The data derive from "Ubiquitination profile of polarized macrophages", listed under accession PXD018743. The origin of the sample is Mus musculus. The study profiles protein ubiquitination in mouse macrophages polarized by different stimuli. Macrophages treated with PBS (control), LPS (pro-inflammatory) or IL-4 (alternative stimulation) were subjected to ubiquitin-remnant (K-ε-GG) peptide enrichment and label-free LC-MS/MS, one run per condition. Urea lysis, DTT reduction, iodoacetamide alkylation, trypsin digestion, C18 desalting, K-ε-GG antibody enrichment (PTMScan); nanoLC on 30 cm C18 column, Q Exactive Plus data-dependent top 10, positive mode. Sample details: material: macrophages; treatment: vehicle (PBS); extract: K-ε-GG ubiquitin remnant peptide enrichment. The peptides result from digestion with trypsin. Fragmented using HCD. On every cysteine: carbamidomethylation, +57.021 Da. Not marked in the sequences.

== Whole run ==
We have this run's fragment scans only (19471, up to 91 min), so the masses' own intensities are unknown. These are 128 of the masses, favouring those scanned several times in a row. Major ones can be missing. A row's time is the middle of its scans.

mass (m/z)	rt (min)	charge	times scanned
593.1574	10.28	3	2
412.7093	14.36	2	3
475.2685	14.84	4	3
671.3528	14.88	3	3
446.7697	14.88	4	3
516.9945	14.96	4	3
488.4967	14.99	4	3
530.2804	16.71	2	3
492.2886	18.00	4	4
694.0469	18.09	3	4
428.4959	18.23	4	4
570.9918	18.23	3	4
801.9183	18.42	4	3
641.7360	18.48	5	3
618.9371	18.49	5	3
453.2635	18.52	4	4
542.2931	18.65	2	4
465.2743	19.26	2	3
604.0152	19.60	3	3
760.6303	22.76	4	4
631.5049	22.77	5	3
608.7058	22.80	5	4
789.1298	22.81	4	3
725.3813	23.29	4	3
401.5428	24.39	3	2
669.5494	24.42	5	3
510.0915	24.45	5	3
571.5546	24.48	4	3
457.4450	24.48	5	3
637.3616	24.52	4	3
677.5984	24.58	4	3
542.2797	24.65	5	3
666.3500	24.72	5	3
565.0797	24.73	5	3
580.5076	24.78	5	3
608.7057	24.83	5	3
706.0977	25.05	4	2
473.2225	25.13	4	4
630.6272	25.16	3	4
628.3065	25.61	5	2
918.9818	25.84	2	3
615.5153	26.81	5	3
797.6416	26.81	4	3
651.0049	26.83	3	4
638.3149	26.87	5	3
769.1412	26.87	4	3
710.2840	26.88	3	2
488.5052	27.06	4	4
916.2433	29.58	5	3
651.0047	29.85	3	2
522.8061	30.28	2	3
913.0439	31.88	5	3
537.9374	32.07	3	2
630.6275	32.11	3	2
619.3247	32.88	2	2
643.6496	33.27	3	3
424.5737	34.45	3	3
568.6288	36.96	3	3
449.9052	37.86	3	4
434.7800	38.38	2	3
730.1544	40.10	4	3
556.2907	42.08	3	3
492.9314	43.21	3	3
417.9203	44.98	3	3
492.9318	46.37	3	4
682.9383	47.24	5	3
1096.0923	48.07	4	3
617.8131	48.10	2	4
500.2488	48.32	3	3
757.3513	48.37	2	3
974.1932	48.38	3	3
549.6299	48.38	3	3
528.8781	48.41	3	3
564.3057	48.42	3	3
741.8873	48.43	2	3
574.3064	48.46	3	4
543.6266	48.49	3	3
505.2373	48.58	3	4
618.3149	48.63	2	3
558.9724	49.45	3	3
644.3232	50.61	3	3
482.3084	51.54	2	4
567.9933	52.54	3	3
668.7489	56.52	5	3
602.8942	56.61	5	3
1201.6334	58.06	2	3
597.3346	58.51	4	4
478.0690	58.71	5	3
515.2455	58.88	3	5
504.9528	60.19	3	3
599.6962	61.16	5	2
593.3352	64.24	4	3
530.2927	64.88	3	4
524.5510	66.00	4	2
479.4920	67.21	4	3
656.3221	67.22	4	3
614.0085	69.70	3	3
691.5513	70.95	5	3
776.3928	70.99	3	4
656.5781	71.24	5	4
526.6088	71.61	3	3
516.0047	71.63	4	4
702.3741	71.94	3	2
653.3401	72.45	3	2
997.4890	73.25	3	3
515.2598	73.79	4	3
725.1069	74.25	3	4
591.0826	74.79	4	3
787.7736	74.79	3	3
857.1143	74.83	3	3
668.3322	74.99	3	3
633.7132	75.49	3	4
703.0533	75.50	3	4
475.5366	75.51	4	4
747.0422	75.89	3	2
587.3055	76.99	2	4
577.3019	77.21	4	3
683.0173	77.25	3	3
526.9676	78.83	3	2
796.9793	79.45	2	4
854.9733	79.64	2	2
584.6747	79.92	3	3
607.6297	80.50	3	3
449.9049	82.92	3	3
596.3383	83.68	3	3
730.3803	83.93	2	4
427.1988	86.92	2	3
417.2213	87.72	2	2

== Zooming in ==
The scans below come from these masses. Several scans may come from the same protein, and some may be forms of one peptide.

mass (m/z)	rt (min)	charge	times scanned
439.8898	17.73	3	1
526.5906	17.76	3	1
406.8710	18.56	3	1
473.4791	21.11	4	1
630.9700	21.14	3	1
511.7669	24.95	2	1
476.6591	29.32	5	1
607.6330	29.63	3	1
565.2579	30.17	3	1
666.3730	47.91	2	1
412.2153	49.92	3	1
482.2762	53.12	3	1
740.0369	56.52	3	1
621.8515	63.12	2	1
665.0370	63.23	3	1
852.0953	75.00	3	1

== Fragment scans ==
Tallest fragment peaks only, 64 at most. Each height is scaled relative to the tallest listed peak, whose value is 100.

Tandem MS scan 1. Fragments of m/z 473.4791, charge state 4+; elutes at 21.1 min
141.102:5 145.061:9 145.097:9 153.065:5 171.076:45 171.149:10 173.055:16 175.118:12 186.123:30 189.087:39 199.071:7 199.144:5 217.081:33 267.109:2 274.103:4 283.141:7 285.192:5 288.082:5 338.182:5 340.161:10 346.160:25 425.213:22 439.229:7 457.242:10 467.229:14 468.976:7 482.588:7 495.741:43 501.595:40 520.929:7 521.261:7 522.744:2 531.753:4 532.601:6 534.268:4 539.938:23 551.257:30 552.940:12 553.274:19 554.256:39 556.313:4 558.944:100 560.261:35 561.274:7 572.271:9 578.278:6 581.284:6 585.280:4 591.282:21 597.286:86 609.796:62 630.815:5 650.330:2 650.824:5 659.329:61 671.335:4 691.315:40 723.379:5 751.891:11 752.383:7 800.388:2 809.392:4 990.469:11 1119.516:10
Interpretation: TDGDGKVVEGK[+114.0429]HESYR
How sure: 0.99
Peak labels: 175.12: y1, 338.18: y2, 425.21: y3, 554.26: y4, 691.32: y5, 346.16: y5 2+, 467.23: y6 2+, 990.47: y7, 495.74: y7 2+, 1119.52: y8, 560.26: y8 2+, 609.80: y9 2+, 659.33: y10 2+, 723.38: y11 2+, 482.59: y11 3+, 751.89: y12 2+, 501.60: y12 3+, 539.94: y13 3+, 558.94: y14 3+, 597.29: y15 3+, 217.08: b2, 274.10: b3, 551.26: y8-H2O 2+, 650.33: y10-H2O 2+, 199.07: b2-H2O, 189.09: a2, 468.98: p-H2O 4+, 145.06: internal DG-CO, 171.15: internal VV-CO, 173.06: internal DG, 186.12: internal GK, 199.14: internal VV, 267.11: internal HE, 285.19: internal GKV, 288.08: internal DGD

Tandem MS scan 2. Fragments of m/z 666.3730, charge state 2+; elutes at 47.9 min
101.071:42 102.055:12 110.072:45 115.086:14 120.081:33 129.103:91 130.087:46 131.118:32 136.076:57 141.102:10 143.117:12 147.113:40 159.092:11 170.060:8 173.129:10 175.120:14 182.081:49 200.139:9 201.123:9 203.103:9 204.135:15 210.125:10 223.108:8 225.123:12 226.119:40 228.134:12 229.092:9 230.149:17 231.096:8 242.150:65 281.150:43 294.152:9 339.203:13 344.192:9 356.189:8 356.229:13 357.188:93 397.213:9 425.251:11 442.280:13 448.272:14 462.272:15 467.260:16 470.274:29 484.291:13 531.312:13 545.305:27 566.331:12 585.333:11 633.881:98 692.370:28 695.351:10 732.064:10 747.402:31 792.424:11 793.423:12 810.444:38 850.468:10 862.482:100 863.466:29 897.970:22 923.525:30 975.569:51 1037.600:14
Interpretation: GGK[+114.0429]IGLFGGAGVGK
How sure: 0.90
Peak labels: 147.11: y1, 204.14: y2, 545.31: y7, 692.37: y8, 862.48: y10, 975.57: y11, 357.19: b3, 470.27: b4, 129.10: y1-H2O, 130.09: y1-NH3, 442.28: a4, 228.13: internal AGV, 120.08: immonium F

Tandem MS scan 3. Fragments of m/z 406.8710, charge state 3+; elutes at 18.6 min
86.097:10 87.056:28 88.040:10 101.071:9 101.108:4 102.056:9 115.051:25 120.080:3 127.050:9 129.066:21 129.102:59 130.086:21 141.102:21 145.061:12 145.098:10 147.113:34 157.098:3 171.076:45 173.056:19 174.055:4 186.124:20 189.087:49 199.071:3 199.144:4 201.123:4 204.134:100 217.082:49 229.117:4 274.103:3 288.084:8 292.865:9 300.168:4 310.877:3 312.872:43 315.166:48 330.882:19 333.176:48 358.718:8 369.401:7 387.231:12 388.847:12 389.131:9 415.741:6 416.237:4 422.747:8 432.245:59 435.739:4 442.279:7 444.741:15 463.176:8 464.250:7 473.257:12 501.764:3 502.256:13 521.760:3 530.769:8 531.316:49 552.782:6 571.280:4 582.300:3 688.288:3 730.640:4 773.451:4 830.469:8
Compared with scan 1, the neutral mass is about 672.30 Da lighter. The peaks in common include that scan's b2 and b3. Shifted by that mass, divided by the ion's charge: scan 1's y11 2+ to 387.23 (y6 2+ here), y12 2+ to 415.74 (y7 2+ here).
Interpretation: TDGDGK[+114.0429]VVEGK
How sure: 0.99
Peak labels: 147.11: y1, 204.13: y2, 333.18: y3, 432.25: y4, 531.32: y5, 773.45: y6, 387.23: y6 2+, 830.47: y7, 415.74: y7 2+, 473.26: y8 2+, 501.76: y9 2+, 217.08: b2, 274.10: b3, 389.13: b4, 688.29: b6, 129.10: y1-H2O, 130.09: y1-NH3, 186.12: y2-H2O, 315.17: y3-H2O, 464.25: y8-H2O 2+, 199.07: b2-H2O, 189.09: a2, 145.06: internal DG-CO, 173.06: internal DG, 199.14: internal VV, 201.12: internal VE-CO, 229.12: internal VE, 288.08: internal DGD, 300.17: internal GK[+114.0429], 88.04: immonium D, 101.11: immonium K, 102.06: immonium E

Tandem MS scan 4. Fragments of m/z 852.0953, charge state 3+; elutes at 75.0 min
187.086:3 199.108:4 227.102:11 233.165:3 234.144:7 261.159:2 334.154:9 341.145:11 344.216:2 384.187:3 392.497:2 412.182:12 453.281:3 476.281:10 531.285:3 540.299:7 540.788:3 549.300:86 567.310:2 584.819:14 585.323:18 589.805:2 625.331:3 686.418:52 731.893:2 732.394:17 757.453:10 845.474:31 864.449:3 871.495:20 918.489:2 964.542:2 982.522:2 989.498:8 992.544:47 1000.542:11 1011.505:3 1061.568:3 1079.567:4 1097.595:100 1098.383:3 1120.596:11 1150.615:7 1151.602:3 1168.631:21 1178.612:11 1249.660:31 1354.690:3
Interpretation: not identified

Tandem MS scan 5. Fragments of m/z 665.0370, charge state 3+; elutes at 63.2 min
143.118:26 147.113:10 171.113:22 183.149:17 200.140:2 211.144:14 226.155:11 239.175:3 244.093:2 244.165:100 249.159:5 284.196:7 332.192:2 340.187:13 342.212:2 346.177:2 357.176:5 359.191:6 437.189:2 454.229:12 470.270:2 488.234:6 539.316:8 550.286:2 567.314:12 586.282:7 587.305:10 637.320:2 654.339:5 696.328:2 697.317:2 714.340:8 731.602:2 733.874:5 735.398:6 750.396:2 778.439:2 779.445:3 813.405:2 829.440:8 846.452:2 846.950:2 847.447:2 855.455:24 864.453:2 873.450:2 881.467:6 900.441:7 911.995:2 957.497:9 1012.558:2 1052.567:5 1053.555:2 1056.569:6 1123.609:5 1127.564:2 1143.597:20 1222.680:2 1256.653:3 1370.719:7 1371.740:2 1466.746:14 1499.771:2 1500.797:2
Interpretation: GIIPLENLSVQK[+114.0429]VEDPK
How sure: 0.99
Peak labels: 147.11: y1, 244.17: y2, 359.19: y3, 488.23: y4, 587.31: y5, 829.44: y6, 957.50: y7, 1056.57: y8, 1143.60: y9, 1370.72: y11, 1499.77: y12, 855.46: y14 2+, 912.00: y15 2+, 171.11: b2, 284.20: b3, 226.16: y2-H2O, 846.45: y14-H2O 2+, 846.95: y14-NH3 2+, 143.12: a2, 183.15: internal IP-CO, 211.14: internal IP, 244.09: internal EN, 340.19: internal PLE, 342.21: internal K[+114.0429]V, 357.18: internal LEN, 454.23: internal PLEN, 470.27: internal VQK[+114.0429], 567.31: internal PLENL, 586.28: internal K[+114.0429]VED, 847.45: y14-NH3 2+ iso1

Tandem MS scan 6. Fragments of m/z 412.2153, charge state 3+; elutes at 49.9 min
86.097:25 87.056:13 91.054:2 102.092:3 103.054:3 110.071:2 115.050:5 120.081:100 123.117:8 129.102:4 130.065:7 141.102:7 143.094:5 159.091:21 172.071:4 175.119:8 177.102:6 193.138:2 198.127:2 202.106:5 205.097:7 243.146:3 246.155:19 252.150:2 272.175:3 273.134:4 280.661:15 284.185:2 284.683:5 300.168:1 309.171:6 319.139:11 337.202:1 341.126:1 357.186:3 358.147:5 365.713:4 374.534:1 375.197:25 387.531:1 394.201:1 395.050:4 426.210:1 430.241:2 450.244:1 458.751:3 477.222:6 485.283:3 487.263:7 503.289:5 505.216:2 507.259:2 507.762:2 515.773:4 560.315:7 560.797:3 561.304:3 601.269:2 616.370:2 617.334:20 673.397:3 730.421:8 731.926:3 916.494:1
Interpretation: FGNWLK[+114.0429]EAR
How sure: 0.99
Peak labels: 175.12: y1, 246.16: y2, 375.20: y3, 617.33: y4, 309.17: y4 2+, 730.42: y5, 365.71: y5 2+, 916.49: y6, 458.75: y6 2+, 515.77: y7 2+, 205.10: b2, 319.14: b3, 505.22: b4, 357.19: y3-H2O, 300.17: y4-H2O 2+, 507.26: y7-NH3 2+, 601.27: b5-NH3, 177.10: a2, 477.22: a4, 172.07: internal GN, 358.15: internal GNW, 86.10: immonium L/I, 87.06: immonium N, 120.08: immonium F, 159.09: immonium W, 507.76: y7-NH3 2+ iso1

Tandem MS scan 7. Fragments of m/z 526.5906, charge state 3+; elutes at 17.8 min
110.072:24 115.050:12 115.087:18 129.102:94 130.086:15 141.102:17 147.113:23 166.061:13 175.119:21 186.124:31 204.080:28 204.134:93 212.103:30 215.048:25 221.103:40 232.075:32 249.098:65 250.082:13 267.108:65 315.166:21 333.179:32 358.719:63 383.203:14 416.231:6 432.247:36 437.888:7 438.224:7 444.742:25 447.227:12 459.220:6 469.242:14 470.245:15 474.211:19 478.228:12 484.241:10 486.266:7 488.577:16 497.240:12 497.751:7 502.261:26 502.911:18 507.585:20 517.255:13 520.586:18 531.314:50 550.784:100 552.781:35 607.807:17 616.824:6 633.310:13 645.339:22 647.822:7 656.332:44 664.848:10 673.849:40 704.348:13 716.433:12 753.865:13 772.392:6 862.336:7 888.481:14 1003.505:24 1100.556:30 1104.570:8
Against scan 3, the neutral mass is about 359.16 Da heavier. The peaks in common include scan 3's y1, y2, y3, y4 and y5.
Interpretation: ACK[+114.0429]TDGDGKVVEGK
How sure: 0.99
Peak labels: 147.11: y1, 204.13: y2, 333.18: y3, 432.25: y4, 531.31: y5, 716.43: y7, 358.72: y7 2+, 416.23: y8 2+, 888.48: y9, 444.74: y9 2+, 1003.51: y10, 502.26: y10 2+, 552.78: y11 2+, 673.85: y12 2+, 753.87: y13 2+, 502.91: y13 3+, 232.08: b2, 474.21: b3, 862.34: b7, 129.10: y1-H2O, 130.09: y1-NH3, 186.12: y2-H2O, 315.17: y3-H2O, 664.85: y12-H2O 2+, 204.08: a2, 520.59: p-H2O 3+, 459.22: internal K[+114.0429]TD

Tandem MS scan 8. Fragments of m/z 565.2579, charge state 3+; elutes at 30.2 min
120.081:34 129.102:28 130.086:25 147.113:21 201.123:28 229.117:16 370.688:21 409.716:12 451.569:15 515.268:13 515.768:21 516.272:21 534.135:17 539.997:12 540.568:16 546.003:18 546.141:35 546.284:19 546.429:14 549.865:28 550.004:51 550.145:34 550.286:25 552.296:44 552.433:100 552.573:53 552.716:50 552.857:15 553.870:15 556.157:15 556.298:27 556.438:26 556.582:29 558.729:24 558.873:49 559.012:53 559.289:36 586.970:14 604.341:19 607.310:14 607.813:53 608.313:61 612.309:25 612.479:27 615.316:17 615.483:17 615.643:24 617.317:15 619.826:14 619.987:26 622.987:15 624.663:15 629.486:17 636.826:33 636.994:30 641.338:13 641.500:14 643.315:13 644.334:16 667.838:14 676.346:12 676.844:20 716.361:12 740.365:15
Interpretation: unknown

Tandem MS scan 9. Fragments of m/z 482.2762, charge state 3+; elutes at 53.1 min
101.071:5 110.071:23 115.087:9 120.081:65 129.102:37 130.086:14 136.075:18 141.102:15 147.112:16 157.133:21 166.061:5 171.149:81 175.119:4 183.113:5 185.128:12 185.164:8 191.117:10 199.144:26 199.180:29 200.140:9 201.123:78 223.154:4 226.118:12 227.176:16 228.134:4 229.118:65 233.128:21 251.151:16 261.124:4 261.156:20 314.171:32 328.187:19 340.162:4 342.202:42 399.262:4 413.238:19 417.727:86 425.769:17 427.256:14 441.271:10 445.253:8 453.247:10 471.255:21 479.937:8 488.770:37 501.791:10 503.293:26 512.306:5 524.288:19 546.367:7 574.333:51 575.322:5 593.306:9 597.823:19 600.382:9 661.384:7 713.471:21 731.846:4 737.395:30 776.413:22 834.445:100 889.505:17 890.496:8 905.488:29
Interpretation: VVDLLAPYAK[+114.0429]GGK
How sure: 0.99
Peak labels: 147.11: y1, 261.16: y3, 503.29: y4, 574.33: y5, 737.40: y6, 834.45: y7, 417.73: y7 2+, 905.49: y8, 453.25: y8 2+, 199.14: b2, 314.17: b3, 427.26: b4, 129.10: y1-H2O, 130.09: y1-NH3, 171.15: a2, 399.26: a4, 157.13: internal LA-CO, 185.13: internal LA, 199.18: internal LL-CO, 201.12: internal DL-CO, 227.18: internal LL, 229.12: internal DL, 233.13: internal PY-CO, 261.12: internal PY, 328.19: internal VDL, 342.20: internal DLL, 413.24: internal DLLA, 441.27: internal VDLL, 136.08: immonium Y

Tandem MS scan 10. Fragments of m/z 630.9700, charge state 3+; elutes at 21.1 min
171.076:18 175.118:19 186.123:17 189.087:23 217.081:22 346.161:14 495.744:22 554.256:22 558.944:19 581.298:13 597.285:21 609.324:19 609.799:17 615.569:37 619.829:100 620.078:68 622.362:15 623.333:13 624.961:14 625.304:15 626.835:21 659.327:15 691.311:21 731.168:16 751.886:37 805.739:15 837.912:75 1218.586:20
Same neutral mass as scan 1, at another charge and at about the same time. Shared peaks include scan 1's y5, y5 2+, y7 2+, y9 2+, y10 2+, y12 2+, y14 3+ and y15 3+.
Interpretation: TDGDGKVVEGK[+114.0429]HESYR
How sure: 0.99
Peak labels: 175.12: y1, 554.26: y4, 691.31: y5, 346.16: y5 2+, 495.74: y7 2+, 1218.59: y9, 609.80: y9 2+, 659.33: y10 2+, 751.89: y12 2+, 837.91: y14 2+, 558.94: y14 3+, 597.29: y15 3+, 217.08: b2, 189.09: a2, 624.96: p-H2O 3+, 186.12: internal GK

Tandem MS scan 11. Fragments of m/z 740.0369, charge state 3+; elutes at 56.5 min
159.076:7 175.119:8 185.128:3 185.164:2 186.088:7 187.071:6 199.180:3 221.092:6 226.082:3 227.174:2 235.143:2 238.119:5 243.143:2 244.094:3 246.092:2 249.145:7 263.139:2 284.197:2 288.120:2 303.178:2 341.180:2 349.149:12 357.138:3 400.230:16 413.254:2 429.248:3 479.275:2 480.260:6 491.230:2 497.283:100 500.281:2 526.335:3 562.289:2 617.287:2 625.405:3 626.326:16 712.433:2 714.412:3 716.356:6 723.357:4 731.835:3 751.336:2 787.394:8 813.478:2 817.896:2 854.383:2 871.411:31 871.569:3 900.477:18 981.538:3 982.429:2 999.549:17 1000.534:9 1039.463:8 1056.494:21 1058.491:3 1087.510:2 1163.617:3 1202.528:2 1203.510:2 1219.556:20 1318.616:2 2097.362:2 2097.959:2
Interpretation: DATSK[+114.0429]VALVYGQMNEPPGAR
How sure: 0.99
Peak labels: 175.12: y1, 303.18: y3, 400.23: y4, 497.28: y5, 249.15: y5 2+, 626.33: y6, 871.41: y8, 1056.49: y10, 1219.56: y11, 1318.62: y12, 187.07: b2, 288.12: b3, 617.29: b5, 716.36: b6, 787.39: b7, 900.48: b8, 999.55: b9, 500.28: b9 2+, 480.26: y5-NH3, 854.38: y8-NH3, 491.23: y9-H2O 2+, 1039.46: y10-NH3, 1202.53: y11-NH3, 357.14: b4-H2O, 981.54: b9-H2O, 159.08: a2, 185.13: internal AL, 186.09: internal GQ, 221.09: internal YG, 226.08: internal NE-H2O, 235.14: internal VY-CO, 244.09: internal NE, 246.09: internal MN, 263.14: internal VY, 284.20: internal VAL, 349.15: internal YGQ, 413.25: internal K[+114.0429]VA, 429.25: internal SK[+114.0429]V, 526.34: internal K[+114.0429]VAL

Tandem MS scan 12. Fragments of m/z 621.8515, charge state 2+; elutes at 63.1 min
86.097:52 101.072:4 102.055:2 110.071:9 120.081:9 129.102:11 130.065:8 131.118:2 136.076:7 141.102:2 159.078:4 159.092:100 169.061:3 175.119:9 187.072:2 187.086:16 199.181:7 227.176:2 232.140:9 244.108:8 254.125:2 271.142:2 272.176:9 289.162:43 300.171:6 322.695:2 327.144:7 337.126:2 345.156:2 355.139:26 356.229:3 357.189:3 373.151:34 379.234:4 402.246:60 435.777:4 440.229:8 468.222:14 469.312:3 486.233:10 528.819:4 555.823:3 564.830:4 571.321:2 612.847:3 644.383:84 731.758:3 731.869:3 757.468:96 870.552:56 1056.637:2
Interpretation: EGWLLK[+114.0429]LGGR
How sure: 0.99
Peak labels: 175.12: y1, 232.14: y2, 289.16: y3, 402.25: y4, 644.38: y5, 322.70: y5 2+, 757.47: y6, 379.23: y6 2+, 870.55: y7, 435.78: y7 2+, 1056.64: y8, 528.82: y8 2+, 187.07: b2, 373.15: b3, 486.23: b4, 169.06: b2-H2O, 355.14: b3-H2O, 468.22: b4-H2O, 102.06: a1, 159.08: a2, 345.16: a3, 612.85: p-H2O 2+, 199.18: internal LL-CO, 227.18: internal LL, 244.11: internal GW, 272.18: internal WL-CO, 300.17: internal WL, 356.23: internal LK[+114.0429], 357.19: internal GWL, 469.31: internal LLK[+114.0429], 86.10: immonium L/I, 159.09: immonium W

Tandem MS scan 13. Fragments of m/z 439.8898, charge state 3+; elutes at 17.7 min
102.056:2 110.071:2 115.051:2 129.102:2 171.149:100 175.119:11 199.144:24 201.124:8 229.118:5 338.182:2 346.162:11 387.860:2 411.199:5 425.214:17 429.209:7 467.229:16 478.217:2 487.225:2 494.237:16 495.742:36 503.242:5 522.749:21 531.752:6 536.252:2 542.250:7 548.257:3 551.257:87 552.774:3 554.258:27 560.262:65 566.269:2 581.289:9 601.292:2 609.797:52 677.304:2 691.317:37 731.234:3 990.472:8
Relative to scan 1, this peptide measures about 573.24 Da lighter. Recurring here: scan 1's y4, y5, y5 2+, y6 2+, y7, y7 2+, y8 2+ and y9 2+.
Interpretation: VVEGK[+114.0429]HESYR
How sure: 0.99
Peak labels: 175.12: y1, 338.18: y2, 425.21: y3, 554.26: y4, 691.32: y5, 346.16: y5 2+, 467.23: y6 2+, 990.47: y7, 495.74: y7 2+, 560.26: y8 2+, 609.80: y9 2+, 199.14: b2, 536.25: y4-H2O, 487.23: y7-NH3 2+, 551.26: y8-H2O 2+, 171.15: a2, 201.12: internal VE-CO, 229.12: internal VE, 411.20: internal EGK[+114.0429]-H2O, 429.21: internal EGK[+114.0429], 566.27: internal EGK[+114.0429]H, 102.06: immonium E, 110.07: immonium H

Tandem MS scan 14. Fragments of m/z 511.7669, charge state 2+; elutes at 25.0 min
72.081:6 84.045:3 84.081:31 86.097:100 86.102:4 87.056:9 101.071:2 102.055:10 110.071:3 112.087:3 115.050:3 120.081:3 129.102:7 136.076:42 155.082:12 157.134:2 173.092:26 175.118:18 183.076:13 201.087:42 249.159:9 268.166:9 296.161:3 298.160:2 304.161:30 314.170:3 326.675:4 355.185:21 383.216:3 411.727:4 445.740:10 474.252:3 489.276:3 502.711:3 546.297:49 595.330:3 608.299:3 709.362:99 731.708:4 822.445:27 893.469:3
Interpretation: EAIYK[+114.0429]ER
How sure: 0.99
Peak labels: 175.12: y1, 304.16: y2, 546.30: y3, 709.36: y4, 355.19: y4 2+, 822.45: y5, 411.73: y5 2+, 201.09: b2, 314.17: b3, 183.08: b2-H2O, 296.16: b3-H2O, 102.06: a1, 173.09: a2, 84.05: immonium E-H2O, 86.10: immonium L/I, 112.09: immonium R-NH3, 136.08: immonium Y

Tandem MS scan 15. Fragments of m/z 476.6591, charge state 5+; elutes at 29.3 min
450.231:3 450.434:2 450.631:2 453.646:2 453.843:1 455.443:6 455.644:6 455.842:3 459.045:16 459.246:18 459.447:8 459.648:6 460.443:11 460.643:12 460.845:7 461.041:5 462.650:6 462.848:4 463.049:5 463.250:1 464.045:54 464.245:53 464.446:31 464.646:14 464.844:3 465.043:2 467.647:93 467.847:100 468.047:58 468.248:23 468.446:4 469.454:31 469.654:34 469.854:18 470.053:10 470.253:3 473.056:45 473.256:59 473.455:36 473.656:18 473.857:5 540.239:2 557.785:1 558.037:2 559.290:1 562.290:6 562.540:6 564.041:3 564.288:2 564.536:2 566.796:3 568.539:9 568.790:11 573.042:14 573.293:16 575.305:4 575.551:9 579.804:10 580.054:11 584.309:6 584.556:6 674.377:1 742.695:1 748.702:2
Interpretation: no peptide assigned

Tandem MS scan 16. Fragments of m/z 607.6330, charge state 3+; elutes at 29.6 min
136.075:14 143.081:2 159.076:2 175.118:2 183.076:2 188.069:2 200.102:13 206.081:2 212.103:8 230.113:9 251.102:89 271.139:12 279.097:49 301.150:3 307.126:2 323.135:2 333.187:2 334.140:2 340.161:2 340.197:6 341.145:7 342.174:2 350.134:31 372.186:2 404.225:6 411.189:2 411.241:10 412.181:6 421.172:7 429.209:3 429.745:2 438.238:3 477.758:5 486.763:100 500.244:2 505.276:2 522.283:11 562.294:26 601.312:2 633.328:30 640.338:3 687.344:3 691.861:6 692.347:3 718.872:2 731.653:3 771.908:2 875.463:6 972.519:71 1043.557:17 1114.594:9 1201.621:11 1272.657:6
Interpretation: DYAAQASAAPK[+114.0429]AGTATGR
How sure: 0.99
Peak labels: 175.12: y1, 333.19: y3, 404.23: y4, 505.28: y5, 562.29: y6, 633.33: y7, 875.46: y8, 438.24: y8 2+, 972.52: y9, 486.76: y9 2+, 1043.56: y10, 522.28: y10 2+, 1114.59: y11, 1201.62: y12, 601.31: y12 2+, 1272.66: y13, 771.91: y16 2+, 279.10: b2, 350.13: b3, 421.17: b4, 477.76: y9-H2O 2+, 691.86: y14-H2O 2+, 692.35: y14-NH3 2+, 251.10: a2, 143.08: internal AA, 159.08: internal AS, 200.10: internal AQ, 212.10: internal ASA-H2O, 230.11: internal ASA, 271.14: internal AAQ, 301.15: internal ASAA, 340.20: internal PK[+114.0429], 342.17: internal AAQA, 640.34: internal PK[+114.0429]AGTA, 136.08: immonium Y

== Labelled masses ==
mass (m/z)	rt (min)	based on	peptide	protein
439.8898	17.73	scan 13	VVEGK[+114.0429]HESYR	Cyth4
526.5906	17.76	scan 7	ACK[+114.0429]TDGDGKVVEGK	Cyth4
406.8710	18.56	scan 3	TDGDGK[+114.0429]VVEGK	Cyth4
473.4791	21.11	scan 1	TDGDGKVVEGK[+114.0429]HESYR	Cyth4
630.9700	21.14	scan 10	TDGDGKVVEGK[+114.0429]HESYR	Cyth4
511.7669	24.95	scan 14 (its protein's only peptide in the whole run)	EAIYK[+114.0429]ER	Dhx36 (rests on one peptide)
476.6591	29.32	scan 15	unknown	-
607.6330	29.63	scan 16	DYAAQASAAPK[+114.0429]AGTATGR	Atp5f1b
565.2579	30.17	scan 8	unknown	-
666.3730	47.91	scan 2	GGK[+114.0429]IGLFGGAGVGK	Atp5f1b
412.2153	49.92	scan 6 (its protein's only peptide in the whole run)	FGNWLK[+114.0429]EAR	Iars1 (rests on one peptide)
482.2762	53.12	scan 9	VVDLLAPYAK[+114.0429]GGK	Atp5f1b
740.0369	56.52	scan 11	DATSK[+114.0429]VALVYGQMNEPPGAR	Atp5f1b
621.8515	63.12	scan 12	EGWLLK[+114.0429]LGGR	Cyth4 (or a close relative)
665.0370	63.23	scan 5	GIIPLENLSVQK[+114.0429]VEDPK	Cyth4
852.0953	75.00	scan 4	unknown	-

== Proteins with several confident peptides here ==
- Scans 1, 3, 5, 7, 10, 12 and 13: 6 peptides of Cytohesin-4 (Cyth4, Q80YW0). These scans cover residues 263-272, 301-317 and 336-354 of its 393 residues. 1 of the peptides could also come from a close relative.
- Scans 2, 9, 11 and 16: 4 peptides of ATP synthase F(1) complex catalytic subunit beta, mitochondrial (Atp5f1b, P56480). These scans cover residues 45-62, 189-212 and 260-279 of its 529 residues.